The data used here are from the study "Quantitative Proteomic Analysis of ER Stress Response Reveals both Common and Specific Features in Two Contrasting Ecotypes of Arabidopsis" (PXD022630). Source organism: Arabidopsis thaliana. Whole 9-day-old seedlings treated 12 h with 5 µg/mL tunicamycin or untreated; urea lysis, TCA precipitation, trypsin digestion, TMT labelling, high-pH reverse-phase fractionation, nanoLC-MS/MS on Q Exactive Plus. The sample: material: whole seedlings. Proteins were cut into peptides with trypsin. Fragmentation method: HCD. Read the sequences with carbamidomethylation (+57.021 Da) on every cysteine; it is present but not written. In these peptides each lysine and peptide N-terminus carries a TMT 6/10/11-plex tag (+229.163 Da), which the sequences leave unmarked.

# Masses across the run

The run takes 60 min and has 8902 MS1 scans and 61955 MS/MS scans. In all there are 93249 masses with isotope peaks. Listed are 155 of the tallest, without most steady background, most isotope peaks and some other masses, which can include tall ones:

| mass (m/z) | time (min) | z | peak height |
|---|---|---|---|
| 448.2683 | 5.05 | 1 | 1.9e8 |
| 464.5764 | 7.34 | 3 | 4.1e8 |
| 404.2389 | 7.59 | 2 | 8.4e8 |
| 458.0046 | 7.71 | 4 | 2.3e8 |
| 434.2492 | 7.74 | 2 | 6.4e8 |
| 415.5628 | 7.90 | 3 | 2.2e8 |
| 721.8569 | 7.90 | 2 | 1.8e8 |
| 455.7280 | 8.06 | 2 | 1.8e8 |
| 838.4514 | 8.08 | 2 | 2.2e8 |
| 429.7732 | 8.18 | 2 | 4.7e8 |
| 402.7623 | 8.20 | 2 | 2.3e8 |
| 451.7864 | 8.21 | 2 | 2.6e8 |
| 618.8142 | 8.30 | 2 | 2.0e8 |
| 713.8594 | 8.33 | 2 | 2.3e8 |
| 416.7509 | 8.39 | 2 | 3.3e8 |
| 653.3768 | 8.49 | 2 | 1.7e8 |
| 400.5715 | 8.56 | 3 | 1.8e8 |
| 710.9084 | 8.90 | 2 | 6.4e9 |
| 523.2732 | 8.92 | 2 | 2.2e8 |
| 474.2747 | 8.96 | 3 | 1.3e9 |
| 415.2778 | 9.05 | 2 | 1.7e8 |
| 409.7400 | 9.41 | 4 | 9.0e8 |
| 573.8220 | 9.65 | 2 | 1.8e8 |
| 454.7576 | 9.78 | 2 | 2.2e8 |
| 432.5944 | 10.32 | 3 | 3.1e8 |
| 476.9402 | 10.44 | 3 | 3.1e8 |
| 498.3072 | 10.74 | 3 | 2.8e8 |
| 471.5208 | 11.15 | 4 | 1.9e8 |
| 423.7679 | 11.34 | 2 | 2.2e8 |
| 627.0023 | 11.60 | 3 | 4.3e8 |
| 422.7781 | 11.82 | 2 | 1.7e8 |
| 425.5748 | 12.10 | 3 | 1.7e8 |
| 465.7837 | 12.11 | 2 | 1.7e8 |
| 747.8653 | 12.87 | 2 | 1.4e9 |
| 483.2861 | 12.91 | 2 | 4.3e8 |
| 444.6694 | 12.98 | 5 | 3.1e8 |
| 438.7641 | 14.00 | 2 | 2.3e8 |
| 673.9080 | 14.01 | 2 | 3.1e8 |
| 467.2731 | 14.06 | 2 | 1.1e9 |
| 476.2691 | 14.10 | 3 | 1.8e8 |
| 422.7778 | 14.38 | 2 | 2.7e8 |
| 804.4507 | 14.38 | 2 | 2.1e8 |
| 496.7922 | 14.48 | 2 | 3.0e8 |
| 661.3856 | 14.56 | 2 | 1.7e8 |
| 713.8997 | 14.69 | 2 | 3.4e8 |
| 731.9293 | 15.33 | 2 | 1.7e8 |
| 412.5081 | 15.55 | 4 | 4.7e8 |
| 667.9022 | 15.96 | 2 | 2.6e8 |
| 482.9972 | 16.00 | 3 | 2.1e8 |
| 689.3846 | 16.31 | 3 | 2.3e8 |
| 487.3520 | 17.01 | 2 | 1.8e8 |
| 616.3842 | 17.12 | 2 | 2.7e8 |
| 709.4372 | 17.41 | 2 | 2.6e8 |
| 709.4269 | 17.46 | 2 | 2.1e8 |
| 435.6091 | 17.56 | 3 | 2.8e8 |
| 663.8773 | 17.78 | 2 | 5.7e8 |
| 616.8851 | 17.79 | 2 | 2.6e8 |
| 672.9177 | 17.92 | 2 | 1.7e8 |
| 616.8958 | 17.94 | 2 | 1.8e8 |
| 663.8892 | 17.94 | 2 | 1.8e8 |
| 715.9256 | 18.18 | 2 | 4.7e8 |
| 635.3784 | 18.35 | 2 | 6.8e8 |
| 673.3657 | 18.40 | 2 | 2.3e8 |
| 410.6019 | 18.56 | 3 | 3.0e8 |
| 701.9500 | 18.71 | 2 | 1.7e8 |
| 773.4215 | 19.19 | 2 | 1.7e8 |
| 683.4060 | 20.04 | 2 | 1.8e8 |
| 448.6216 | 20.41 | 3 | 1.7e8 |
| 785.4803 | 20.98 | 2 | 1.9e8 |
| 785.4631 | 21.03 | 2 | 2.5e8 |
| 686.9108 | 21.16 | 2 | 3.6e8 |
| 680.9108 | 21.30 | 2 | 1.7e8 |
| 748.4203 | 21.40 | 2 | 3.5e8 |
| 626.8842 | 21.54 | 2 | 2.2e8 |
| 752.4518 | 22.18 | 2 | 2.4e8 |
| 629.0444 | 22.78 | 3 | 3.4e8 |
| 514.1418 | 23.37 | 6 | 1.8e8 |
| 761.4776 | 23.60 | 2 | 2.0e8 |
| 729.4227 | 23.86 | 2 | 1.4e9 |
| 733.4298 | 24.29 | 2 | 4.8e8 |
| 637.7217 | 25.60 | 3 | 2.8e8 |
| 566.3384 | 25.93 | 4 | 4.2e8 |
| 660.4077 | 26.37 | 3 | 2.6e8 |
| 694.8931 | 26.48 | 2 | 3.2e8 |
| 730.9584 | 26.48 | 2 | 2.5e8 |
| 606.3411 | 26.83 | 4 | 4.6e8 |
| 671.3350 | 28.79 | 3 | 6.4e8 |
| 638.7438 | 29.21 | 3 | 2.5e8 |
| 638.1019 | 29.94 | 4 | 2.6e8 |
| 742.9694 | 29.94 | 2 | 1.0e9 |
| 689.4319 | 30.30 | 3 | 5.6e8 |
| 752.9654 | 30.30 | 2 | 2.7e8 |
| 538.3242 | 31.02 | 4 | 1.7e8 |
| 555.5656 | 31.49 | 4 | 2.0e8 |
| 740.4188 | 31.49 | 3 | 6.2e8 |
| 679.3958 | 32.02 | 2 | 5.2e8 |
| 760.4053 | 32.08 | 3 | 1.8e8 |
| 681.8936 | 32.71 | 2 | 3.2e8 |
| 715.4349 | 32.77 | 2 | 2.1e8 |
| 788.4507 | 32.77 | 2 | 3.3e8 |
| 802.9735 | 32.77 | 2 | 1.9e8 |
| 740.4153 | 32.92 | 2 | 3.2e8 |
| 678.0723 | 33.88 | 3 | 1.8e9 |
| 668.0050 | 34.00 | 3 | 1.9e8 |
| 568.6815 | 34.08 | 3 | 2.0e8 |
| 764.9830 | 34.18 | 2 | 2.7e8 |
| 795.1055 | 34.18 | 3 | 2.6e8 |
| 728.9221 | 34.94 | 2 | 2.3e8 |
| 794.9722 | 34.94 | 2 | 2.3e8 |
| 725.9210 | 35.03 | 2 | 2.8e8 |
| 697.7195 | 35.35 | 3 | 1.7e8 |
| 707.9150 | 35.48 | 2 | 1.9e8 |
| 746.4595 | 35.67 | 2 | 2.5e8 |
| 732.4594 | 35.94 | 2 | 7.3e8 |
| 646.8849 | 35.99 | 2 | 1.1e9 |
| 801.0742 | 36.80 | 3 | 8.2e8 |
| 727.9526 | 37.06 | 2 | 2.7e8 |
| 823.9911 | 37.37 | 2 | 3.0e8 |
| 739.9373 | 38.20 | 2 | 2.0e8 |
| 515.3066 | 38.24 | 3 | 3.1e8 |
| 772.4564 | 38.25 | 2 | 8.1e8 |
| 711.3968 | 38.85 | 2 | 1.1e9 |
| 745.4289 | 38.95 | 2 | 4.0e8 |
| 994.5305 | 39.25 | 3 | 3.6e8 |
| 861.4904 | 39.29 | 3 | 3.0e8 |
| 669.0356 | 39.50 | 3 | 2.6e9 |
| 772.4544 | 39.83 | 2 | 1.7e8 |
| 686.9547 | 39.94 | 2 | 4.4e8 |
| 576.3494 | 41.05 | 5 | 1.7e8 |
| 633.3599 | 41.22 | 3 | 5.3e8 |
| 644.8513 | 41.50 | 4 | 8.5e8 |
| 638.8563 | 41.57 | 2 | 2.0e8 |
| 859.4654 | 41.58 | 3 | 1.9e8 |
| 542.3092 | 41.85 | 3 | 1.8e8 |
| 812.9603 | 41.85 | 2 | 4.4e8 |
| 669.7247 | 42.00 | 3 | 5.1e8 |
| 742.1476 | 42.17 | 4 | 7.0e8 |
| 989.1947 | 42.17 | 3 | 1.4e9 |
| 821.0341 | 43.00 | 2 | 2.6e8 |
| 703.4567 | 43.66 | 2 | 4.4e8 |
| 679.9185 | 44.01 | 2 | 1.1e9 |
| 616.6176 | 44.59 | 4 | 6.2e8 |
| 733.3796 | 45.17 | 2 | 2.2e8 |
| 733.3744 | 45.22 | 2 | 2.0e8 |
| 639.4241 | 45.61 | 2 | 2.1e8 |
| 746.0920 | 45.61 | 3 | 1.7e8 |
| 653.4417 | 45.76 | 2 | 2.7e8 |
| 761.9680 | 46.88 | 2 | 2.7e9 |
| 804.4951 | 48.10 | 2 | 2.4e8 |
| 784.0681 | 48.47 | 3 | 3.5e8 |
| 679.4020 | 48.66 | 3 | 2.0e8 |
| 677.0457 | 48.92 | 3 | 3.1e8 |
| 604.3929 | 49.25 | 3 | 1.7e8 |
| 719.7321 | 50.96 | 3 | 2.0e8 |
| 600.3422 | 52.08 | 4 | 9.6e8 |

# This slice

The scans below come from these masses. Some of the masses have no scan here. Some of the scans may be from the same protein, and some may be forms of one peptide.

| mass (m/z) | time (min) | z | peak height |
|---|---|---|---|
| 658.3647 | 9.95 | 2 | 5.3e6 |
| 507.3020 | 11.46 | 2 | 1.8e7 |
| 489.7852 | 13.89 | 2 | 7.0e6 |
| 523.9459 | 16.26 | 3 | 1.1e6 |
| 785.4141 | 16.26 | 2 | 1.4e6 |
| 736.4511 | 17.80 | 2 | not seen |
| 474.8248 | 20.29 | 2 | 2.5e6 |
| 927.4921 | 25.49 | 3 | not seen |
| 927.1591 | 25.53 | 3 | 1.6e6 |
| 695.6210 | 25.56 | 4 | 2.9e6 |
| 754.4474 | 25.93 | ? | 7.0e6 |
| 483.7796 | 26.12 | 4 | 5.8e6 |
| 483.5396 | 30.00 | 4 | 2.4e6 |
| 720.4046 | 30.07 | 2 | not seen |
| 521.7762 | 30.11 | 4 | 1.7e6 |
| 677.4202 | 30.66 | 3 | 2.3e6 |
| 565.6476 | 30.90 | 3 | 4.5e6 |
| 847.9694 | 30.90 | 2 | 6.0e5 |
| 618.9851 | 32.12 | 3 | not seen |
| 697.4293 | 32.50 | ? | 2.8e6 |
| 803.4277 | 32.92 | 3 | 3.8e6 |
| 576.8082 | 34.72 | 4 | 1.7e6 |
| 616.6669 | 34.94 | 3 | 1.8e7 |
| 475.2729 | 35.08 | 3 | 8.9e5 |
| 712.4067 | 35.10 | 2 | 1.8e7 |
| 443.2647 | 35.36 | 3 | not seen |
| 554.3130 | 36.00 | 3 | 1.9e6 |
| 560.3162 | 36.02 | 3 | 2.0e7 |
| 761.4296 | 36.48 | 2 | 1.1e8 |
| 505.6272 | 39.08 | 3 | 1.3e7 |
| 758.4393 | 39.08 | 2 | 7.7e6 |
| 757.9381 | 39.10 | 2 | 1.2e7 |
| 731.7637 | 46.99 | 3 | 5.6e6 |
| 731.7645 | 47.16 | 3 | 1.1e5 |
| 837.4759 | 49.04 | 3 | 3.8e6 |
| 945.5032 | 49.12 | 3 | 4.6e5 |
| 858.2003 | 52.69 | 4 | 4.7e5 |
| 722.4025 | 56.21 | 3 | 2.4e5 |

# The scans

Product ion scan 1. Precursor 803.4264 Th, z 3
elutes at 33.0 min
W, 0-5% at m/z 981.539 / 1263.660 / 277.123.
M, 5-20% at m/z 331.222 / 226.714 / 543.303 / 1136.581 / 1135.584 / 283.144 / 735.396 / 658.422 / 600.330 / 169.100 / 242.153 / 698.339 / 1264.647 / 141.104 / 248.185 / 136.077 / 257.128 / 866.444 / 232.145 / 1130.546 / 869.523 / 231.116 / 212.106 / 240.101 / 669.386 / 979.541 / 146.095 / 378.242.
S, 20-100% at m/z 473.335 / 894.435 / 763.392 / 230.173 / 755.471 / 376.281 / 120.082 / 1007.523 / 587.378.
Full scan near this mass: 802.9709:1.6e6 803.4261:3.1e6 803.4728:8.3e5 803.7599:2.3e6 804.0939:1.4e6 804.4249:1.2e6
Putative peptide: TPN(deam)GYMLQQFENPANPK
Est. probability: 98%
Source protein: Cysteine synthase 1 (OASA1, P47998) (or a close relative)
Interpreted peaks: [(376.281, "y1"), (473.335, "y2"), (587.378, "y3"), (658.422, "y4"), (755.471, "y5"), (378.242, "y5^2+"), (869.523, "y6"), (331.222, "b1"), (543.303, "b3"), (600.330, "b4"), (763.392, "b5"), (894.435, "b6"), (1007.523, "b7"), (1135.584, "b8"), (1263.660, "b9"), (981.539, "y7-17"), (735.396, "a5"), (866.444, "a6"), (141.104, "PA-28 internal"), (169.100, "PA internal"), (212.106, "NP internal"), (242.153, "LQ internal"), (257.128, "QQ internal"), (277.123, "FE internal"), (283.144, "NPA internal"), (120.082, "Imm-F"), (136.077, "Imm-Y"), (230.173, "whole tag"), (1136.581, "b8 isotope")]

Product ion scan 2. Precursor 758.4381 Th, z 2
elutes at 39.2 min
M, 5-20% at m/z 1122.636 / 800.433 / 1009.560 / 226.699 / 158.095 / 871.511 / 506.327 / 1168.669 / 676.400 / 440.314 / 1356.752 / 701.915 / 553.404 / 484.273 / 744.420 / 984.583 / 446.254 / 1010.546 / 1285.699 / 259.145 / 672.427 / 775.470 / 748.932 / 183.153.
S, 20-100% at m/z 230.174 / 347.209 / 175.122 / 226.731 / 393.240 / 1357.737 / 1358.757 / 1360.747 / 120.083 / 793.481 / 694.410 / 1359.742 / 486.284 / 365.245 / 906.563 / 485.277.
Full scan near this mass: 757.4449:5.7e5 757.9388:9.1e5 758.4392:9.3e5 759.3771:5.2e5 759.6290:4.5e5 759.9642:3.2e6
Putative peptide: YLSTVLFDATR at M+1
Est. probability: 99%
Source protein: Cysteine synthase 1 (OASA1, P47998)
Interpreted peaks: [(175.122, "y1"), (347.209, "y3"), (1122.636, "y10"), (393.240, "b1"), (506.327, "b2"), (694.410, "b4"), (793.481, "b5"), (906.563, "b6"), (1168.669, "b8"), (158.095, "y1-17"), (259.145, "y2-17"), (676.400, "b4-18"), (775.470, "b5-18"), (365.245, "a1"), (748.932, "precursor-18^2+"), (120.083, "Imm-F"), (230.174, "whole tag")]

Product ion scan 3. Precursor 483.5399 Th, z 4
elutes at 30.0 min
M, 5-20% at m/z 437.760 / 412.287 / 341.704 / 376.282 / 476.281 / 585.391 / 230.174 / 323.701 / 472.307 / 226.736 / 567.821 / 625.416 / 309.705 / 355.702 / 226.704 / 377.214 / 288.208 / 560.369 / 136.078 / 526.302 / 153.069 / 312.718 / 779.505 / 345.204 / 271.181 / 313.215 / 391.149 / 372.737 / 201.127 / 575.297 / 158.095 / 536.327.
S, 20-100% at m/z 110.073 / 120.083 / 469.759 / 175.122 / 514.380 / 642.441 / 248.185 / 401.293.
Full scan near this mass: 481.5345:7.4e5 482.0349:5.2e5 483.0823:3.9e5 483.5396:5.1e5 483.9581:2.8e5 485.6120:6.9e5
Putative peptide: M(ox)VPHLDLTHQILLR
Est. probability: 99%
Source protein: Flavonol 7-O-rhamnosyltransferase (UGT89C1, Q9LNE6)
Interpreted peaks: [(175.122, "y1"), (288.208, "y2"), (401.293, "y3"), (514.380, "y4"), (642.441, "y5"), (779.505, "y6"), (377.214, "b1"), (476.281, "b2"), (355.702, "b4^2+"), (469.759, "b6^2+"), (526.302, "b7^2+"), (158.095, "y1-17"), (271.181, "y2-17"), (625.416, "y5-17"), (412.287, "b2-64"), (567.821, "b8-18^2+"), (110.073, "Imm-H"), (230.174, "whole tag")]

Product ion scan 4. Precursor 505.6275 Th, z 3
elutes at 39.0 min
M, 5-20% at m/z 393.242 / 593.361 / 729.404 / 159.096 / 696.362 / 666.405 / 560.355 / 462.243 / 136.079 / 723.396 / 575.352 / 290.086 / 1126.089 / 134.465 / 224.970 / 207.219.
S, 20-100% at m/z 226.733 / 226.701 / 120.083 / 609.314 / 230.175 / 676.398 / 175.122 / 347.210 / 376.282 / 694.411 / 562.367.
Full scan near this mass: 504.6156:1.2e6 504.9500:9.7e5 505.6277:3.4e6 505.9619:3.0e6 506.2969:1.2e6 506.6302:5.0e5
Putative peptide: YLSTVLFDATR
Est. probability: 99%
Source protein: Cysteine synthase 1 (OASA1, P47998)
Interpreted peaks: [(175.122, "y1"), (347.210, "y3"), (462.243, "y4"), (609.314, "y5"), (393.242, "b1"), (593.361, "b3"), (694.411, "b4"), (575.352, "b3-18"), (676.398, "b4-18"), (120.083, "Imm-F"), (136.079, "Imm-Y"), (230.175, "whole tag")]

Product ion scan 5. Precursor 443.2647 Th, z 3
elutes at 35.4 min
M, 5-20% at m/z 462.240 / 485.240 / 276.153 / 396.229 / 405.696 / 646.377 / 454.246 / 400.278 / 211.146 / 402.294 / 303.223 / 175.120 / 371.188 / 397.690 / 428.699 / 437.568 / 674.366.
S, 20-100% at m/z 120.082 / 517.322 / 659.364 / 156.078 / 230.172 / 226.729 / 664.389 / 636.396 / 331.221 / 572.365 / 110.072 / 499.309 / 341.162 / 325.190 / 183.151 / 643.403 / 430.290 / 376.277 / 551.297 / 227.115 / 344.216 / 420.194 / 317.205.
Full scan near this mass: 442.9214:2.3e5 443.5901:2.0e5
Putative peptide: SISFLPINAH
Est. probability: 99%
Source protein: Flavonol 7-O-rhamnosyltransferase (UGT89C1, Q9LNE6)
Interpreted peaks: [(156.078, "y1"), (227.115, "y2"), (341.162, "y3"), (454.246, "y4"), (551.297, "y5"), (276.153, "y5^2+"), (317.205, "b1"), (430.290, "b2"), (517.322, "b3"), (664.389, "b4"), (499.309, "b3-18"), (646.377, "b4-18"), (402.294, "a2"), (636.396, "a4"), (183.151, "LP-28 internal"), (211.146, "LP internal"), (325.190, "PIN internal"), (396.229, "PINA internal"), (110.072, "Imm-H"), (120.082, "Imm-F"), (230.172, "whole tag")]

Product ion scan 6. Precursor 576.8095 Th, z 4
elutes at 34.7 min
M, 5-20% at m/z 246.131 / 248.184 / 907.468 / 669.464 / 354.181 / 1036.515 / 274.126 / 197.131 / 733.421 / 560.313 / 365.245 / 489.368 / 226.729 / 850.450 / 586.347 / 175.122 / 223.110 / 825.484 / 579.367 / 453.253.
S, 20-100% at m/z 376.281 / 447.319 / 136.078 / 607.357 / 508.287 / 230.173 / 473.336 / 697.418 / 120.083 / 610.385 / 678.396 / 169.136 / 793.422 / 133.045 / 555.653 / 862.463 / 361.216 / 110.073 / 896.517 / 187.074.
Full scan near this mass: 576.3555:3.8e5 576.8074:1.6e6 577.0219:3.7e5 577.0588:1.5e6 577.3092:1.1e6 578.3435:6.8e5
Putative peptide: MFVADGGECLVAQSYAK
Est. probability: 99%
Source protein: Aspartate aminotransferase 3, chloroplastic (ASP3, P46644)
Interpreted peaks: [(376.281, "y1"), (447.319, "y2"), (610.385, "y3"), (697.418, "y4"), (825.484, "y5"), (896.517, "y6"), (361.216, "b1"), (508.287, "b2"), (607.357, "b3"), (678.396, "b4"), (793.422, "b5"), (850.450, "b6"), (907.468, "b7"), (1036.515, "b8"), (579.367, "a3"), (187.074, "AD internal"), (246.131, "CL-28 internal"), (274.126, "CL internal"), (120.083, "Imm-F"), (133.045, "Imm-C(cam)"), (136.078, "Imm-Y"), (230.173, "whole tag")]

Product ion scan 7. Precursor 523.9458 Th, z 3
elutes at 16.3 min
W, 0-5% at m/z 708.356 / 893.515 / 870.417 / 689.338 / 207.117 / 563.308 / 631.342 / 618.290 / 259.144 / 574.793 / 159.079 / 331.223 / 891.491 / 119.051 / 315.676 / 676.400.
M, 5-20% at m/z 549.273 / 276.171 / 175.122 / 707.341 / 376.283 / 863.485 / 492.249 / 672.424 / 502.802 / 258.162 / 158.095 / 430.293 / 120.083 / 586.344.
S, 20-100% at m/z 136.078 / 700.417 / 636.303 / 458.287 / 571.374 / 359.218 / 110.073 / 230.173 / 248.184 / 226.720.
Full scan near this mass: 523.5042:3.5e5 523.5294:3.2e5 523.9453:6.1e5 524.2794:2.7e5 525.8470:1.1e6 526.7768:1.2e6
Putative peptide: EVLEYASGSETR
Est. probability: 99%
Source protein: Nicotinate-nucleotide pyrophosphorylase [carboxylating], chloroplastic (QPT, Q9ZU32)
Interpreted peaks: [(175.122, "y1"), (276.171, "y2"), (492.249, "y4"), (549.273, "y5"), (636.303, "y6"), (707.341, "y7"), (870.417, "y8"), (359.218, "b1"), (458.287, "b2"), (571.374, "b3"), (700.417, "b4"), (863.485, "b5"), (158.095, "y1-17"), (258.162, "y2-18"), (259.144, "y2-17"), (618.290, "y6-18"), (689.338, "y7-18"), (331.223, "a1"), (430.293, "a2"), (672.424, "a4"), (159.079, "AS internal"), (136.078, "Imm-Y"), (230.173, "whole tag"), (708.356, "y7 isotope")]

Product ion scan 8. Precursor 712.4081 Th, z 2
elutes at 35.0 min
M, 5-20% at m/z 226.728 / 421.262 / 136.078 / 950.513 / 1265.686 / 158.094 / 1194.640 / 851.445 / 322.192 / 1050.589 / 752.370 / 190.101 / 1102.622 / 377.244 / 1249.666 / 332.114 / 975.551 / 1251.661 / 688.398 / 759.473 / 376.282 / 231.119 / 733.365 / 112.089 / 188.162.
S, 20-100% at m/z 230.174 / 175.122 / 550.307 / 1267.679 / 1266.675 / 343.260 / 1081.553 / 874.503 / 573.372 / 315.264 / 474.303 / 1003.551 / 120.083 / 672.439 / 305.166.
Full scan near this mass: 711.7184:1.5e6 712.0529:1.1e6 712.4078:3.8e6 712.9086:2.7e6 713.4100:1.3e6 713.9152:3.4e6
Putative peptide: IMVVSDEVFR
Est. probability: 99%
Source protein: Cystine lyase CORI3 (CORI3, Q9SUR6)
Interpreted peaks: [(175.122, "y1"), (322.192, "y2"), (421.262, "y3"), (550.307, "y4"), (752.370, "y6"), (851.445, "y7"), (950.513, "y8"), (1081.553, "y9"), (343.260, "b1"), (474.303, "b2"), (573.372, "b3"), (672.439, "b4"), (759.473, "b5"), (874.503, "b6"), (1003.551, "b7"), (1102.622, "b8"), (158.094, "y1-17"), (305.166, "y2-17"), (315.264, "a1"), (975.551, "a7"), (231.119, "MV internal"), (332.114, "SDE internal"), (112.089, "Imm-R-17"), (120.083, "Imm-F"), (230.174, "whole tag")]

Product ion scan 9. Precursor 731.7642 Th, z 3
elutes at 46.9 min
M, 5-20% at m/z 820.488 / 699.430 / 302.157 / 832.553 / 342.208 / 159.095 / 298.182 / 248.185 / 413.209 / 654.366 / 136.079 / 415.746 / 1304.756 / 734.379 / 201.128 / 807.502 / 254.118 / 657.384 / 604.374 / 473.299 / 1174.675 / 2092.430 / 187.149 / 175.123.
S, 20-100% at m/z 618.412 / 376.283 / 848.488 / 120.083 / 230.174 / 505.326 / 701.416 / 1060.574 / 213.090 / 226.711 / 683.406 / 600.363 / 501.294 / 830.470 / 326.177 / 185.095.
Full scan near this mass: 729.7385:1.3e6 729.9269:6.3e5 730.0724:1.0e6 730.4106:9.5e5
Putative peptide: DGVVTFPDISTTILEK
Est. probability: 99%
Source protein: Elongin-C (MNC17.5, Q9FIG0)
Interpreted peaks: [(376.283, "y1"), (505.326, "y2"), (618.412, "y3"), (832.553, "y5"), (501.294, "b3"), (600.363, "b4"), (701.416, "b5"), (848.488, "b6"), (1060.574, "b8"), (683.406, "b5-18"), (830.470, "b6-18"), (473.299, "a3"), (820.488, "a6"), (185.095, "PD-28 internal"), (201.128, "VT internal"), (213.090, "PD internal"), (326.177, "PDI internal"), (413.209, "PDIS internal"), (120.083, "Imm-F"), (230.174, "whole tag")]

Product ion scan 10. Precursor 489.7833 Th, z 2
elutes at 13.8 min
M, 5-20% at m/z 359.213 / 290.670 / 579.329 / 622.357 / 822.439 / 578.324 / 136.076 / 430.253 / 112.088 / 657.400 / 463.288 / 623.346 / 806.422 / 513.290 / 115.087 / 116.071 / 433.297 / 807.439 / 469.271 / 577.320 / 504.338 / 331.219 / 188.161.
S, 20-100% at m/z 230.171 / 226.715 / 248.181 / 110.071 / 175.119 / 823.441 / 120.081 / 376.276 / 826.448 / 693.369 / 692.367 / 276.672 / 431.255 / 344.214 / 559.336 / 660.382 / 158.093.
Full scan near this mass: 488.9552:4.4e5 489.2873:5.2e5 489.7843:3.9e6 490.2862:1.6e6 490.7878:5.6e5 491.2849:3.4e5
Putative peptide: no peptide assigned

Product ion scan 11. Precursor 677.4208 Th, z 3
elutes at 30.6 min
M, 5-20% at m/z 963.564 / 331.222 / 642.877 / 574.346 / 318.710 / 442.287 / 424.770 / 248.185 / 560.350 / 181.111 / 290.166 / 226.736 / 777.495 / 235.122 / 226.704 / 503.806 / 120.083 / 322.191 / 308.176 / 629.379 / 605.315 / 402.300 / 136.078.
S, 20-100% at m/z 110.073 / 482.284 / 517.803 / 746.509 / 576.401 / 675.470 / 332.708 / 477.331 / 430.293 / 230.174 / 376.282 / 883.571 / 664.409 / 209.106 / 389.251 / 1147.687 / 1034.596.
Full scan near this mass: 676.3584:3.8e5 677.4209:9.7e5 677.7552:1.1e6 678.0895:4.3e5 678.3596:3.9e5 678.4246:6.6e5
Putative peptide: TVPHLADAIHAVVTK
Est. probability: 99%
Source protein: Aspartate aminotransferase 3, chloroplastic (ASP3, P46644)
Interpreted peaks: [(376.282, "y1"), (477.331, "y2"), (576.401, "y3"), (675.470, "y4"), (746.509, "y5"), (883.571, "y6"), (442.287, "y6^2+"), (331.222, "b1"), (430.293, "b2"), (664.409, "b4"), (332.708, "b4^2+"), (777.495, "b5"), (389.251, "b5^2+"), (424.770, "b6^2+"), (963.564, "b7"), (482.284, "b7^2+"), (1034.596, "b8"), (517.803, "b8^2+"), (1147.687, "b9"), (574.346, "b9^2+"), (642.877, "b10^2+"), (402.300, "a2"), (181.111, "HA-28 internal"), (209.106, "HA internal"), (235.122, "PH internal"), (308.176, "HAV internal"), (322.191, "HLA internal"), (605.315, "PHLADA internal"), (110.073, "Imm-H"), (230.174, "whole tag")]

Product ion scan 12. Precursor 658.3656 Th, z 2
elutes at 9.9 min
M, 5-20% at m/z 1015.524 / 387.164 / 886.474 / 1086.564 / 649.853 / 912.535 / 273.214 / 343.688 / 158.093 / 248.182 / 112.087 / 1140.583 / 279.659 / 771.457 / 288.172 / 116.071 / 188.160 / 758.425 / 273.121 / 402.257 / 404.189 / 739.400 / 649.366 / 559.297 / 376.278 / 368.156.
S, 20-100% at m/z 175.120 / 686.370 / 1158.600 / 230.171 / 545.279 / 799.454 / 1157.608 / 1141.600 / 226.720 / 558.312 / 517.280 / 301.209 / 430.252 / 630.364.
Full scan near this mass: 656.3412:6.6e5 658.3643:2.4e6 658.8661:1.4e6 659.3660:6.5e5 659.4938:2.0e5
Putative peptide: AEQQLINDR
Est. probability: 99%
Source protein: Aspartate aminotransferase 3, chloroplastic (ASP3, P46644)
Interpreted peaks: [(175.120, "y1"), (404.189, "y3"), (517.280, "y4"), (630.364, "y5"), (758.425, "y6"), (886.474, "y7"), (1015.524, "y8"), (301.209, "b1"), (430.252, "b2"), (558.312, "b3"), (686.370, "b4"), (799.454, "b5"), (912.535, "b6"), (1141.600, "b8"), (158.093, "y1-17"), (273.121, "y2-17"), (387.164, "y3-17"), (273.214, "a1"), (402.257, "a2"), (771.457, "a5"), (649.366, "precursor-18^2+"), (649.853, "precursor-17^2+"), (112.087, "Imm-R-17"), (230.171, "whole tag")]

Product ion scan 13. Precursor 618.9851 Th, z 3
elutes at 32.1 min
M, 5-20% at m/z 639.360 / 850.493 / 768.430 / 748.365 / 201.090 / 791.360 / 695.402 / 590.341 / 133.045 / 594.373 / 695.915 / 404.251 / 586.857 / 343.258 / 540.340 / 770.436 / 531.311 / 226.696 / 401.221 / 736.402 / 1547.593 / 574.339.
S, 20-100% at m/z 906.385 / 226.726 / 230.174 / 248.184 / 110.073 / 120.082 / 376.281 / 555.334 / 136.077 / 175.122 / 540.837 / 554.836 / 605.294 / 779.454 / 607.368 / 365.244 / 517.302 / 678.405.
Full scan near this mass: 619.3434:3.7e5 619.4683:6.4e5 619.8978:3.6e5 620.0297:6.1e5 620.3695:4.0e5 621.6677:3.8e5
Putative peptide: MEDEGDVATAFTLAR
Est. probability: 99%
Source protein: Ribose-phosphate pyrophosphokinase 3, chloroplastic (PRS3, Q93Z66)
Interpreted peaks: [(175.122, "y1"), (607.368, "y5"), (678.405, "y6"), (779.454, "y7"), (850.493, "y8"), (605.294, "b3"), (791.360, "b5"), (906.385, "b6"), (590.341, "y5-17"), (120.082, "Imm-F"), (230.174, "whole tag")]

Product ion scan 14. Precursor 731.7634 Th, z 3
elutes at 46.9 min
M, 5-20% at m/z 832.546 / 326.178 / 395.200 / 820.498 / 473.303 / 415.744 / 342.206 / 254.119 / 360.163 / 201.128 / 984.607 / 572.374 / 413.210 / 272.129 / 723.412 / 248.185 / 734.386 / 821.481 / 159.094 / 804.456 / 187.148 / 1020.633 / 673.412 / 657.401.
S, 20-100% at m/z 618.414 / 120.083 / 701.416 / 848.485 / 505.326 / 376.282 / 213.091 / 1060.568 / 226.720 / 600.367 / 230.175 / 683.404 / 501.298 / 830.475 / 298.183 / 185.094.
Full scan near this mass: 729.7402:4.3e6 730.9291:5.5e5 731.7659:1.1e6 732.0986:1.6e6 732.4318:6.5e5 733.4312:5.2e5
The same precursor as scan 9 and at about the same time. The peaks in common include scan 9's b4, b5, b6, b8, y1, y2, y3 and y5.
Putative peptide: DGVVTFPDISTTILEK
Est. probability: 99%
Source protein: Elongin-C (MNC17.5, Q9FIG0)
Interpreted peaks: [(376.282, "y1"), (505.326, "y2"), (618.414, "y3"), (832.546, "y5"), (1020.633, "y7"), (673.412, "y10^2+"), (501.298, "b3"), (600.367, "b4"), (701.416, "b5"), (848.485, "b6"), (1060.568, "b8"), (683.404, "b5-18"), (830.475, "b6-18"), (473.303, "a3"), (572.374, "a4"), (820.498, "a6"), (185.094, "PD-28 internal"), (201.128, "VT internal"), (213.091, "PD internal"), (326.178, "PDI internal"), (360.163, "FPD internal"), (413.210, "PDIS internal"), (120.083, "Imm-F"), (230.175, "whole tag")]

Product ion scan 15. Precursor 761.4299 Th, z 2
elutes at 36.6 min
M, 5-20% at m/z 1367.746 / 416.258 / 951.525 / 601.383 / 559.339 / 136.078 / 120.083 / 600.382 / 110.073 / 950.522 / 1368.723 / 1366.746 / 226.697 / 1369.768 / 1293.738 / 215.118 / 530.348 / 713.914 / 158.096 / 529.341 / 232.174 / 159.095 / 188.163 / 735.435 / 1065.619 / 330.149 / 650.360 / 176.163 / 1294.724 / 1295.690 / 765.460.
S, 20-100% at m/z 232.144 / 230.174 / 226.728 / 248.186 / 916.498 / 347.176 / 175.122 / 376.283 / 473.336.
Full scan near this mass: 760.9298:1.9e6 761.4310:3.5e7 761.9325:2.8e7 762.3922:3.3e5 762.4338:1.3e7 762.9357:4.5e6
Putative peptide: none found

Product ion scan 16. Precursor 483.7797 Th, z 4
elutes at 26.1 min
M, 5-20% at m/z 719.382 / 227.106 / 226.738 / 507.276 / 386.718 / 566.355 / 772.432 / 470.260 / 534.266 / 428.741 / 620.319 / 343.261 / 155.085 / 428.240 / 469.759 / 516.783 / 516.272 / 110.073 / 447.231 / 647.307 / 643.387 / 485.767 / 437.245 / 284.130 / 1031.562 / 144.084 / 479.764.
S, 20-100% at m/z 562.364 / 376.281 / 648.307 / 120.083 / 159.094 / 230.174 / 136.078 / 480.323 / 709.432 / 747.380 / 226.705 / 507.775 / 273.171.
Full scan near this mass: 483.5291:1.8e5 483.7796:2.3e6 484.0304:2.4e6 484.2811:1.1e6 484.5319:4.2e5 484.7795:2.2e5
Putative peptide: IHYETTGPEIWK
Est. probability: 99%
Source protein: Cysteine synthase 1 (OASA1, P47998) (or a close relative)
Interpreted peaks: [(376.281, "y1"), (562.364, "y2"), (343.261, "b1"), (480.323, "b2"), (643.387, "b3"), (772.432, "b4"), (386.718, "b4^2+"), (437.245, "b5^2+"), (1031.562, "b7"), (516.272, "b7^2+"), (273.171, "y2-17^2+"), (428.240, "b5-18^2+"), (507.276, "b7-18^2+"), (620.319, "b9-18^2+"), (155.085, "GP internal"), (227.106, "PE internal"), (284.130, "GPE internal"), (110.073, "Imm-H"), (136.078, "Imm-Y"), (159.094, "Imm-W"), (230.174, "whole tag"), (516.783, "b7^2+ isotope")]

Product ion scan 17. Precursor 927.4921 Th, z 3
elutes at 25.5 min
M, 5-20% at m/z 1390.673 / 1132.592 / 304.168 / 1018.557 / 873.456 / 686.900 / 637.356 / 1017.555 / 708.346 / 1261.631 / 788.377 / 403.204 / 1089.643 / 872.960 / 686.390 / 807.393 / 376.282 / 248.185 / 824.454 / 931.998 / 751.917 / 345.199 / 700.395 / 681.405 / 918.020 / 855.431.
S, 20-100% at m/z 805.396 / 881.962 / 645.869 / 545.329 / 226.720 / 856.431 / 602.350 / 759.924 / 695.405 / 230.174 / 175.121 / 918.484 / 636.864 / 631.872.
Putative peptide: KVNSSDNSVEEDVIPAGFEER at M+1
Est. probability: 99%
Source protein: Flavonol 7-O-rhamnosyltransferase (UGT89C1, Q9LNE6)
Interpreted peaks: [(175.121, "y1"), (304.168, "y2"), (708.346, "y6"), (805.396, "y7"), (403.204, "y7^2+"), (918.484, "y8"), (1017.555, "y9"), (1132.592, "y10"), (1261.631, "y11"), (1390.673, "y12"), (1089.643, "b6"), (545.329, "b6^2+"), (602.350, "b7^2+"), (645.869, "b8^2+"), (695.405, "b9^2+"), (759.924, "b10^2+"), (824.454, "b11^2+"), (881.962, "b12^2+"), (788.377, "y7-17"), (636.864, "b8-18^2+"), (637.356, "b8-17^2+"), (686.390, "b9-18^2+"), (686.900, "b9-17^2+"), (872.960, "b12-18^2+"), (873.456, "b12-17^2+"), (230.174, "whole tag"), (1018.557, "y9 isotope")]

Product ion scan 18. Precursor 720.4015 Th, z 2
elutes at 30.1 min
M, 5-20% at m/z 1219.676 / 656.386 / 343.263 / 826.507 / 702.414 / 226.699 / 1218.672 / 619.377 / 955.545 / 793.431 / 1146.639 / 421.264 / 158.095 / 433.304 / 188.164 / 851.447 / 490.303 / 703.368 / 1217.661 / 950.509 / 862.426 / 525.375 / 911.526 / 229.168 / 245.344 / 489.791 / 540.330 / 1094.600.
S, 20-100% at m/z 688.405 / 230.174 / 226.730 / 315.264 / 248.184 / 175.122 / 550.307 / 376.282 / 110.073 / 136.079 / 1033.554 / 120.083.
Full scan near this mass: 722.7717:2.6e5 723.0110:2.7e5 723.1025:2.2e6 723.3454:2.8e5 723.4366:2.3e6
Against scan 8, this peptide measures about 15.99 Da heavier. The peaks in common include that scan's b1, y1, y3, y4, y7 and y8.
Putative peptide: IM(ox)VVSDEVFR
Est. probability: 99%
Source protein: Cystine lyase CORI3 (CORI3, Q9SUR6)
Interpreted peaks: [(175.122, "y1"), (421.264, "y3"), (550.307, "y4"), (851.447, "y7"), (950.509, "y8"), (343.263, "b1"), (490.303, "b2"), (158.095, "y1-17"), (1033.554, "y9-64"), (525.375, "b3-64"), (826.507, "b6-64"), (955.545, "b7-64"), (315.264, "a1"), (688.405, "precursor-64^2+"), (120.083, "Imm-F"), (230.174, "whole tag")]

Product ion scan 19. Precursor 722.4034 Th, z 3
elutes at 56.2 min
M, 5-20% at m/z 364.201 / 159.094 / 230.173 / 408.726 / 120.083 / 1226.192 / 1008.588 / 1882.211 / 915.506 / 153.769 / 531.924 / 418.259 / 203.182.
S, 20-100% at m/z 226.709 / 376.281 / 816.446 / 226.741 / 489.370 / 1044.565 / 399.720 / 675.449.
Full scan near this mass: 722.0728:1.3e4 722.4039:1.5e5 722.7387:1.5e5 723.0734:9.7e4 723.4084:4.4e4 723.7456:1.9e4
Putative peptide: TSPETAVEIFDAWIK
Est. probability: 90%
Source protein: ChrR-like cupin domain-containing protein (C24_LOCUS11617, A0A5S9X9F4)
Interpreted peaks: [(376.281, "y1"), (489.370, "y2"), (675.449, "y3"), (1008.588, "y6"), (418.259, "b2"), (816.446, "b6"), (915.506, "b7"), (1044.565, "b8"), (120.083, "Imm-F"), (159.094, "Imm-W"), (230.173, "whole tag")]

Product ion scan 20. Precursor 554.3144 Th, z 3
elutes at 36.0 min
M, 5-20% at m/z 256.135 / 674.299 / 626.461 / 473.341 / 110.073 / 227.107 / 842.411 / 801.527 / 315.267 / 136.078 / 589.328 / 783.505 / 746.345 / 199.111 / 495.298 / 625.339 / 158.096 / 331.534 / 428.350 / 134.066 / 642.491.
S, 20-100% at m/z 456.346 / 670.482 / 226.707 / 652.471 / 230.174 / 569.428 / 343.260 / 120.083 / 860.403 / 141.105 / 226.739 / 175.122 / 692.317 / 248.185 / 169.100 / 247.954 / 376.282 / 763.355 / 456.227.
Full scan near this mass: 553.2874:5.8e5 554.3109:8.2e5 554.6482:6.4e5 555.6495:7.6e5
Putative peptide: LIITMPASMST(-h2o)ER
Est. probability: 45%
Not ruled out: LIITMPASMS(-h2o)TER - 20%; LIITMPASMSTE(-h2o)R - 15%; LIITMPAS(-h2o)MSTER - 10%
Source protein: Cysteine synthase 1 (OASA1, P47998)
Interpreted peaks for the first candidate: [(175.122, "y1"), (692.317, "y6"), (763.355, "y7"), (860.403, "y8"), (343.260, "b1"), (456.346, "b2"), (569.428, "b3"), (670.482, "b4"), (801.527, "b5"), (158.096, "y1-17"), (456.227, "y4-18"), (674.299, "y6-18"), (652.471, "b4-18"), (783.505, "b5-18"), (315.267, "a1"), (428.350, "a2"), (642.491, "a4"), (141.105, "PA-28 internal"), (169.100, "PA internal"), (256.135, "PAS internal"), (230.174, "whole tag")]

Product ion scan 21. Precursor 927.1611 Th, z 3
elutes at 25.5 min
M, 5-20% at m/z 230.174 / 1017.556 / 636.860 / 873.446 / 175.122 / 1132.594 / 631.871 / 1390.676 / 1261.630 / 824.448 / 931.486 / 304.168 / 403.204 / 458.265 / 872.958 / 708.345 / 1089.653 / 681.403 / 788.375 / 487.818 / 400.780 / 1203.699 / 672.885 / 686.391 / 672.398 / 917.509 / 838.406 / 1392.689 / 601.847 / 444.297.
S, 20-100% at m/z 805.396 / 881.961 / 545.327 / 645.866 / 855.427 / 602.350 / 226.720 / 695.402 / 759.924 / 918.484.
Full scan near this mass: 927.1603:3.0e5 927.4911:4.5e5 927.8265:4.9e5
Putative peptide: KVNSSDNSVEEDVIPAGFEER
Est. probability: 99%
Source protein: Flavonol 7-O-rhamnosyltransferase (UGT89C1, Q9LNE6)
Interpreted peaks: [(175.122, "y1"), (304.168, "y2"), (708.345, "y6"), (805.396, "y7"), (403.204, "y7^2+"), (918.484, "y8"), (1017.556, "y9"), (1132.594, "y10"), (1261.630, "y11"), (1390.676, "y12"), (400.780, "b3^2+"), (444.297, "b4^2+"), (487.818, "b5^2+"), (1089.653, "b6"), (545.327, "b6^2+"), (1203.699, "b7"), (602.350, "b7^2+"), (645.866, "b8^2+"), (695.402, "b9^2+"), (759.924, "b10^2+"), (824.448, "b11^2+"), (881.961, "b12^2+"), (931.486, "b13^2+"), (788.375, "y7-17"), (636.860, "b8-18^2+"), (686.391, "b9-18^2+"), (872.958, "b12-18^2+"), (873.446, "b12-17^2+"), (230.174, "whole tag")]

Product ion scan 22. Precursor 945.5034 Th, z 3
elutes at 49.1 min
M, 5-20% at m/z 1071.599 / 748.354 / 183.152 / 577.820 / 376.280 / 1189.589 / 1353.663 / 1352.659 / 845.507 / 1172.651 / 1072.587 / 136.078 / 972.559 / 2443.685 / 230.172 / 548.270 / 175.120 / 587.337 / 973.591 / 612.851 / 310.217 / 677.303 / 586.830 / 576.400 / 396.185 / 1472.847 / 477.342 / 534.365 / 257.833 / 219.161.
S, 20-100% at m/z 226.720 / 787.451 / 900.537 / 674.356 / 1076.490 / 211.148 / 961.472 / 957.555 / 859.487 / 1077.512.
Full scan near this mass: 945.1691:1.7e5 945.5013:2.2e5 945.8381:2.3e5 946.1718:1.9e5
Putative peptide: DVTELIGNTPLVYLN(deam)NVAEGCVGR at M+1
Est. probability: 90%
Source protein: Cysteine synthase 1 (OASA1, P47998)
Interpreted peaks: [(175.120, "y1"), (548.270, "y5"), (677.303, "y6"), (748.354, "y7"), (961.472, "y9"), (1076.490, "y10"), (1189.589, "y11"), (1352.659, "y12"), (674.356, "b4"), (787.451, "b5"), (900.537, "b6"), (957.555, "b7"), (1071.599, "b8"), (1172.651, "b9"), (183.152, "PL-28 internal"), (211.148, "PL internal"), (310.217, "PLV internal"), (136.078, "Imm-Y"), (230.172, "whole tag"), (1072.587, "b8 isotope"), (1353.663, "y12 isotope")]

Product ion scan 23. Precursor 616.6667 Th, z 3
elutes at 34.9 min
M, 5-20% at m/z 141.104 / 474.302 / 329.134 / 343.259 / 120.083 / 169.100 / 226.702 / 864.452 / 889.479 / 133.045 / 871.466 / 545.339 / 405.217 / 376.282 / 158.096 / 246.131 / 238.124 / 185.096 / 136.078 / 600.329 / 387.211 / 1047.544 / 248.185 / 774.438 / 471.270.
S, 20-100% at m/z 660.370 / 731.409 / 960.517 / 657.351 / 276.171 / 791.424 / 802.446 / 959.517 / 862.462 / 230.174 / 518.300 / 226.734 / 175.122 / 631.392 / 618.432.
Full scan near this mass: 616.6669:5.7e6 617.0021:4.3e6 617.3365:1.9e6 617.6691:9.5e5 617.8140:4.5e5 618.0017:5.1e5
Putative peptide: LMADAASPACILETR
Est. probability: 99%
Source protein: Nicotinate-nucleotide pyrophosphorylase [carboxylating], chloroplastic (QPT, Q9ZU32)
Interpreted peaks: [(175.122, "y1"), (276.171, "y2"), (405.217, "y3"), (518.300, "y4"), (631.392, "y5"), (791.424, "y6"), (862.462, "y7"), (959.517, "y8"), (343.259, "b1"), (474.302, "b2"), (545.339, "b3"), (660.370, "b4"), (731.409, "b5"), (802.446, "b6"), (889.479, "b7"), (158.096, "y1-17"), (387.211, "y3-18"), (871.466, "b7-18"), (141.104, "PA-28 internal"), (169.100, "PA internal"), (185.096, "SP internal"), (329.134, "PAC internal"), (133.045, "Imm-C(cam)"), (230.174, "whole tag")]

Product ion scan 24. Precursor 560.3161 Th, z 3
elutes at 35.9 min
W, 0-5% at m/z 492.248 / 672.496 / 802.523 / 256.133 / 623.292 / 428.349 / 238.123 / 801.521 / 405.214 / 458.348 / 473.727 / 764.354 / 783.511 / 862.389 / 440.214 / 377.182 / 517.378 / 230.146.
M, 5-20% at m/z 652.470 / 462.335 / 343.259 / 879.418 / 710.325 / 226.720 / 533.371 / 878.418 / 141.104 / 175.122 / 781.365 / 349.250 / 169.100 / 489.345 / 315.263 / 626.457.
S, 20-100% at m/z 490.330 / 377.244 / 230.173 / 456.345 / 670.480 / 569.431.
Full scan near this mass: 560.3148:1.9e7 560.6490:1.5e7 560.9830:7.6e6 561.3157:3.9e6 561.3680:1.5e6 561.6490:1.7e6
Putative peptide: LIITMPASMSTER
Est. probability: 99%
Source protein: Cysteine synthase 1 (OASA1, P47998)
Interpreted peaks: [(175.122, "y1"), (405.214, "y3"), (492.248, "y4"), (623.292, "y5"), (710.325, "y6"), (781.365, "y7"), (878.418, "y8"), (343.259, "b1"), (456.345, "b2"), (569.431, "b3"), (670.480, "b4"), (801.521, "b5"), (652.470, "b4-18"), (783.511, "b5-18"), (315.263, "a1"), (428.349, "a2"), (238.123, "PAS-18 internal"), (256.133, "PAS internal"), (230.173, "whole tag"), (879.418, "y8 isotope")]

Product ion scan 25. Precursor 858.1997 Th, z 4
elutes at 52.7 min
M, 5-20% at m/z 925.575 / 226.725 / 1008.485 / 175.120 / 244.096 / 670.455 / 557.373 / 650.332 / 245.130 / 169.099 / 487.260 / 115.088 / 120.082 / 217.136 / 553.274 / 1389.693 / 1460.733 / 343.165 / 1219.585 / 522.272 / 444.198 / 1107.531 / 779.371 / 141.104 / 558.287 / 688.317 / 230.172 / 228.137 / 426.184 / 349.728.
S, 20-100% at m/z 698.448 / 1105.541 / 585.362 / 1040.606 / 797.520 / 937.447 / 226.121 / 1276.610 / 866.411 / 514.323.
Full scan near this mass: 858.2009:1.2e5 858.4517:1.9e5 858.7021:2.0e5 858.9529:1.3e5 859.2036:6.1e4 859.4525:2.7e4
Putative peptide: LGNALVQDPQMSPFLEALGNPAASEQFAER
Est. probability: 99%
Source protein: Ankyrin repeat domain-containing protein 2B (AKR2B, Q29Q26)
Interpreted peaks: [(175.120, "y1"), (522.272, "y4"), (650.332, "y5"), (779.371, "y6"), (866.411, "y7"), (937.447, "y8"), (1008.485, "y9"), (1105.541, "y10"), (553.274, "y10^2+"), (1219.585, "y11"), (1276.610, "y12"), (1389.693, "y13"), (1460.733, "y14"), (514.323, "b3"), (585.362, "b4"), (698.448, "b5"), (797.520, "b6"), (925.575, "b7"), (1040.606, "b8"), (557.373, "a4"), (670.455, "a5"), (141.104, "PA-28 internal"), (169.099, "PA internal"), (217.136, "PF-28 internal"), (226.121, "PQ internal"), (228.137, "VQ internal"), (244.096, "QD internal"), (245.130, "PF internal"), (343.165, "VQD internal"), (444.198, "PQMS internal"), (487.260, "PFLE internal"), (688.317, "PQMSPF internal"), (120.082, "Imm-F"), (230.172, "whole tag")]

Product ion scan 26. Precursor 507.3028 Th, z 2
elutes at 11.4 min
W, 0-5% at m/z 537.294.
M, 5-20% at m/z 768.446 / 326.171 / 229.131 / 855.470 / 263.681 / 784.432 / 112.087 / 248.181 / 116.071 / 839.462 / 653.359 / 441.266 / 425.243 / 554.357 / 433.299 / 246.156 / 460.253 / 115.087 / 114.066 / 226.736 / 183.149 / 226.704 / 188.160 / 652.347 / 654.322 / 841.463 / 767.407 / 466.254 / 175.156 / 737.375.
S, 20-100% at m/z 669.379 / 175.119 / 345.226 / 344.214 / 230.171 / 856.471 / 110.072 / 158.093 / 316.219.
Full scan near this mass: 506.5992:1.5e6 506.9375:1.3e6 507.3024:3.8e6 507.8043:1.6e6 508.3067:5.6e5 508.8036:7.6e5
Putative peptide: NPIDVAR
Est. probability: 90%
Source protein: Ankyrin repeat domain-containing protein 2B (AKR2B, Q29Q26)
Interpreted peaks: [(175.119, "y1"), (246.156, "y2"), (345.226, "y3"), (460.253, "y4"), (344.214, "b1"), (441.266, "b2"), (554.357, "b3"), (669.379, "b4"), (768.446, "b5"), (158.093, "y1-17"), (229.131, "y2-17"), (653.359, "y6-17"), (652.347, "b4-17"), (316.219, "a1"), (326.171, "PID internal"), (425.243, "PIDV internal"), (112.087, "Imm-R-17"), (230.171, "whole tag")]

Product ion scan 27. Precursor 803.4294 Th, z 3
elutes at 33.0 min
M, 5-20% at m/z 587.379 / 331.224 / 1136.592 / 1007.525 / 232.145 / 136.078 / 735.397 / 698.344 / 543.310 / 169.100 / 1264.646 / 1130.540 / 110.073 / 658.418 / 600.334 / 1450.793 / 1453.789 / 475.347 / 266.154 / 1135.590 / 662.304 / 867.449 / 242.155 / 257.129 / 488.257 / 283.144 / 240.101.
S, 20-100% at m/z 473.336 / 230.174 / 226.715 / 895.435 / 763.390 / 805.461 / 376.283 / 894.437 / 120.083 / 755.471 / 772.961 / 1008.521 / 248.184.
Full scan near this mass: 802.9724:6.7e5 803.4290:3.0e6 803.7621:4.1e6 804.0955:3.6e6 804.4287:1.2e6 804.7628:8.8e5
Same precursor as scan 1 and at about the same time. The peaks in common include scan 1's b6, b7, b8, y1, y2, y3, y4 and y5.
Putative peptide: TPN(deam)GYMLQQFENPANPK
Est. probability: 98%
Source protein: Cysteine synthase 1 (OASA1, P47998) (or a close relative)
Interpreted peaks: [(376.283, "y1"), (473.336, "y2"), (587.379, "y3"), (658.418, "y4"), (755.471, "y5"), (331.224, "b1"), (543.310, "b3"), (600.334, "b4"), (763.390, "b5"), (894.437, "b6"), (1007.525, "b7"), (1135.590, "b8"), (735.397, "a5"), (169.100, "PA internal"), (242.155, "LQ internal"), (257.129, "QQ internal"), (283.144, "NPA internal"), (120.083, "Imm-F"), (136.078, "Imm-Y"), (230.174, "whole tag")]

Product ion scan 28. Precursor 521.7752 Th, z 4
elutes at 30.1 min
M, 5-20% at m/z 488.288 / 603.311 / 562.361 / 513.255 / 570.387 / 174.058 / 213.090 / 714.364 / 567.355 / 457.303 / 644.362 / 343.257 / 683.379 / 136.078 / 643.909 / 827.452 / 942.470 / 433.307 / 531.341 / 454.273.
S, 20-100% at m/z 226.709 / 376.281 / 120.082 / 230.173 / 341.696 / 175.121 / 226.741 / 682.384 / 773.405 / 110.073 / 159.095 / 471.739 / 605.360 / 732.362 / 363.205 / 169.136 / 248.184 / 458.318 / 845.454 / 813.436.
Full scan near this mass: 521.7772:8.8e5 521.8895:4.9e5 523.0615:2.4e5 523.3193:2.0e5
Putative peptide: HSIDMETPVLEDALER
Est. probability: 99%
Source protein: Cystine lyase CORI3 (CORI3, Q9SUR6)
Interpreted peaks: [(175.121, "y1"), (488.288, "y4"), (603.311, "y5"), (732.362, "y6"), (845.454, "y7"), (454.273, "b2"), (567.355, "b3"), (682.384, "b4"), (341.696, "b4^2+"), (813.436, "b5"), (942.470, "b6"), (471.739, "b6^2+"), (714.364, "y6-18"), (827.452, "y7-18"), (513.255, "b7-18^2+"), (110.073, "Imm-H"), (230.173, "whole tag"), (683.379, "b4 isotope")]

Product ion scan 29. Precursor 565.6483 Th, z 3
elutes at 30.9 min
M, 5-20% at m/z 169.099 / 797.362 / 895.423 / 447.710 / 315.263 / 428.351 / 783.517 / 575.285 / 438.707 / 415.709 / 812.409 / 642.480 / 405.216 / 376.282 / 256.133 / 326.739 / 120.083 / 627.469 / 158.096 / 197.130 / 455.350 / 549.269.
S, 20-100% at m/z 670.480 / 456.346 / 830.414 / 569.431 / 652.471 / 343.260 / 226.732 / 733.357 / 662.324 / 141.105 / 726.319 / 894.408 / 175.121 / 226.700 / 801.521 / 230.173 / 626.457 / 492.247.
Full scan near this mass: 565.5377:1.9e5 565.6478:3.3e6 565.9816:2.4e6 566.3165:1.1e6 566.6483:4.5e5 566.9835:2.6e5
Compared with scan 24, the neutral mass is about 16.00 Da heavier. Recurring here: that scan's b1, b2, b3, b4, b5, y1, y3 and y4. Shifted by that mass: scan 24's y6 to 726.319, y7 to 797.362, y8 to 894.408.
Putative peptide: LIITMPASM(ox)STER
Est. probability: 99%
Source protein: Cysteine synthase 1 (OASA1, P47998)
Interpreted peaks: [(175.121, "y1"), (405.216, "y3"), (492.247, "y4"), (726.319, "y6"), (797.362, "y7"), (894.408, "y8"), (447.710, "y8^2+"), (343.260, "b1"), (456.346, "b2"), (569.431, "b3"), (670.480, "b4"), (801.521, "b5"), (158.096, "y1-17"), (575.285, "y5-64"), (662.324, "y6-64"), (733.357, "y7-64"), (830.414, "y8-64"), (415.709, "y8-64^2+"), (438.707, "y8-18^2+"), (652.471, "b4-18"), (783.517, "b5-18"), (315.263, "a1"), (428.351, "a2"), (642.480, "a4"), (141.105, "PA-28 internal"), (169.099, "PA internal"), (256.133, "PAS internal"), (230.173, "whole tag"), (895.423, "y8 isotope")]

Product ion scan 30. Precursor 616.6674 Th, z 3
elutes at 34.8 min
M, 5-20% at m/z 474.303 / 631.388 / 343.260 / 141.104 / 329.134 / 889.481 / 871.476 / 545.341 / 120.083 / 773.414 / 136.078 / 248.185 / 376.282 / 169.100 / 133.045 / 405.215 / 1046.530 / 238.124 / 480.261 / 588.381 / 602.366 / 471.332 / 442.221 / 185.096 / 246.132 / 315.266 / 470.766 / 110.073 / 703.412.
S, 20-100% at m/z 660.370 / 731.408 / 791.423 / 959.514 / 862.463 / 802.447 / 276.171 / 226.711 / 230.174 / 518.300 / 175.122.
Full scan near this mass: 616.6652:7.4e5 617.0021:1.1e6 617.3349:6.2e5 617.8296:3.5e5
Same precursor as scan 23 and at about the same time. The peaks in common include that scan's y1, y2, y3, y4, y5, y6, y7 and y8.
Putative peptide: LMADAASPACILETR
Est. probability: 99%
Source protein: Nicotinate-nucleotide pyrophosphorylase [carboxylating], chloroplastic (QPT, Q9ZU32)
Interpreted peaks: [(175.122, "y1"), (276.171, "y2"), (405.215, "y3"), (518.300, "y4"), (631.388, "y5"), (791.423, "y6"), (862.463, "y7"), (959.514, "y8"), (480.261, "y8^2+"), (343.260, "b1"), (474.303, "b2"), (545.341, "b3"), (660.370, "b4"), (731.408, "b5"), (802.447, "b6"), (889.481, "b7"), (773.414, "y6-18"), (871.476, "b7-18"), (315.266, "a1"), (703.412, "a5"), (141.104, "PA-28 internal"), (169.100, "PA internal"), (185.096, "SP internal"), (329.134, "PAC internal"), (442.221, "PACI internal"), (133.045, "Imm-C(cam)"), (230.174, "whole tag")]

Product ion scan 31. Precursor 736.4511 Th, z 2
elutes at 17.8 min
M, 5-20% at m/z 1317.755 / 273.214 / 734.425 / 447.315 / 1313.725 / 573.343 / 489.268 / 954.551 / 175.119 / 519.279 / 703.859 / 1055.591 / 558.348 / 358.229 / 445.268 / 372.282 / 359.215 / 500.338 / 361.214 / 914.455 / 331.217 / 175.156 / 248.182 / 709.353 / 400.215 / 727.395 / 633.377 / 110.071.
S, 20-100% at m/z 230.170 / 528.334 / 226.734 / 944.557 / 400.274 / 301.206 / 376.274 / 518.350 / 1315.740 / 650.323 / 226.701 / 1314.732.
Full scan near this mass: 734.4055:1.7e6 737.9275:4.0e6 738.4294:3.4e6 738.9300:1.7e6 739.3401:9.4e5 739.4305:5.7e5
Putative peptide: AVQPLTDAAK
Est. probability: 99%
Source protein: BTB/POZ domain-containing protein POB1 (POB1, Q9FPW6) (or a close relative)
Interpreted peaks: [(376.274, "y1"), (447.315, "y2"), (518.350, "y3"), (633.377, "y4"), (734.425, "y5"), (944.557, "y7"), (301.206, "b1"), (400.274, "b2"), (528.334, "b3"), (954.551, "b7"), (1055.591, "y8-17"), (273.214, "a1"), (372.282, "a2"), (500.338, "a3"), (230.170, "whole tag")]

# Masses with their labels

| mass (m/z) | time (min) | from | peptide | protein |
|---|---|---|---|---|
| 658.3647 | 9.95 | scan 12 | AEQQLINDR | ASP3 |
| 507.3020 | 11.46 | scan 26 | NPIDVAR | AKR2B |
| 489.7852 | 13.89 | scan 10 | unknown | - |
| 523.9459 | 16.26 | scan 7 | EVLEYASGSETR | QPT |
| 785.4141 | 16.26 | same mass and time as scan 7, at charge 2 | EVLEYASGSETR | QPT |
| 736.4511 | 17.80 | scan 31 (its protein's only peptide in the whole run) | AVQPLTDAAK | POB1 (or a close relative) (rests on one peptide) |
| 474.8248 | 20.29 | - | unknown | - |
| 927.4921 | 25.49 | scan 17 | KVNSSDNSVEEDVIPAGFEER at M+1 | UGT89C1 |
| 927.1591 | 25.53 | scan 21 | KVNSSDNSVEEDVIPAGFEER | UGT89C1 |
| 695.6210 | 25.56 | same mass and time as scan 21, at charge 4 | KVNSSDNSVEEDVIPAGFEER | UGT89C1 |
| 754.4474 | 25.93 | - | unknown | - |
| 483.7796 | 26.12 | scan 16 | IHYETTGPEIWK | OASA1 (or a close relative) |
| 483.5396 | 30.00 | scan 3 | M(ox)VPHLDLTHQILLR | UGT89C1 |
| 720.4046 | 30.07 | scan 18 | IM(ox)VVSDEVFR | CORI3 |
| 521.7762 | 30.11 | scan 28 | HSIDMETPVLEDALER | CORI3 |
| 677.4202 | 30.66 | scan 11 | TVPHLADAIHAVVTK | ASP3 |
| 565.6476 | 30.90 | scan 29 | LIITMPASM(ox)STER | OASA1 |
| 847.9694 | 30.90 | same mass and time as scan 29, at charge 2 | LIITMPASM(ox)STER | OASA1 |
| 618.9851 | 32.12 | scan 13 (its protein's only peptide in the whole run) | MEDEGDVATAFTLAR | PRS3 (rests on one peptide) |
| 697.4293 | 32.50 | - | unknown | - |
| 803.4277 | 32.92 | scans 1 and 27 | TPN(deam)GYMLQQFENPANPK | OASA1 (or a close relative) |
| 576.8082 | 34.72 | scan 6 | MFVADGGECLVAQSYAK | ASP3 |
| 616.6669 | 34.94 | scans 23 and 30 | LMADAASPACILETR | QPT |
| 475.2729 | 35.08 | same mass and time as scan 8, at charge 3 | IMVVSDEVFR | CORI3 |
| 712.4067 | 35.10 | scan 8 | IMVVSDEVFR | CORI3 |
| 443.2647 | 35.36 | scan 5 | SISFLPINAH | UGT89C1 |
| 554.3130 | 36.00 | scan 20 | LIITMPASMST(-h2o)ER (site uncertain) | OASA1 |
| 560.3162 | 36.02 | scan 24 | LIITMPASMSTER | OASA1 |
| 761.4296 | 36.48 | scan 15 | unknown | - |
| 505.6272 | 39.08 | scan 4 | YLSTVLFDATR | OASA1 |
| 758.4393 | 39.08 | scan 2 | YLSTVLFDATR at M+1 | OASA1 |
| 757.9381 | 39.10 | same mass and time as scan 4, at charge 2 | YLSTVLFDATR | OASA1 |
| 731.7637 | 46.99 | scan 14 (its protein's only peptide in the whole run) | DGVVTFPDISTTILEK | MNC17.5 (rests on one peptide) |
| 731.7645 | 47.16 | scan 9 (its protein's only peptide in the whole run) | DGVVTFPDISTTILEK | MNC17.5 (rests on one peptide) |
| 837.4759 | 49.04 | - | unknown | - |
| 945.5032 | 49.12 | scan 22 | DVTELIGNTPLVYLN(deam)NVAEGCVGR at M+1 | OASA1 |
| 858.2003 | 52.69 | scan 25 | LGNALVQDPQMSPFLEALGNPAASEQFAER | AKR2B |
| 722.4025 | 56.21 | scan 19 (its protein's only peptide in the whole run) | TSPETAVEIFDAWIK | ChrR-like cupin domain-containing protein (A0A5S9X9F4) (rests on one peptide) |

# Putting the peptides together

- Scans 1, 2, 4, 16, 20, 22, 24, 27 and 29: 5 peptides of Cysteine synthase 1 (OASA1, P47998). These scans cover residues 8-31, 93-105, 139-167 and 302-312 of its 322 residues. 2 of the peptides could also come from a close relative.
- Scans 3, 5, 17 and 21: 3 peptides of Flavonol 7-O-rhamnosyltransferase (UGT89C1, Q9LNE6). These scans cover residues 22-35, 142-151 and 283-303 of its 435 residues.
- Scans 6, 11 and 12: 3 peptides of Aspartate aminotransferase 3, chloroplastic (ASP3, P46644). These scans cover residues 99-107, 279-295 and 433-447 of its 449 residues.
- Scans 7, 23 and 30: 2 peptides of Nicotinate-nucleotide pyrophosphorylase [carboxylating], chloroplastic (QPT, Q9ZU32). These scans cover residues 157-171 and 246-257 of its 348 residues.
- Scans 8, 18 and 28: 2 peptides of Cystine lyase CORI3 (CORI3, Q9SUR6). These scans cover residues 207-216 and 385-400 of its 422 residues.
- Scans 25 and 26: 2 peptides of Ankyrin repeat domain-containing protein 2B (AKR2B, Q29Q26). These scans cover residues 126-155 and 321-327 of its 344 residues.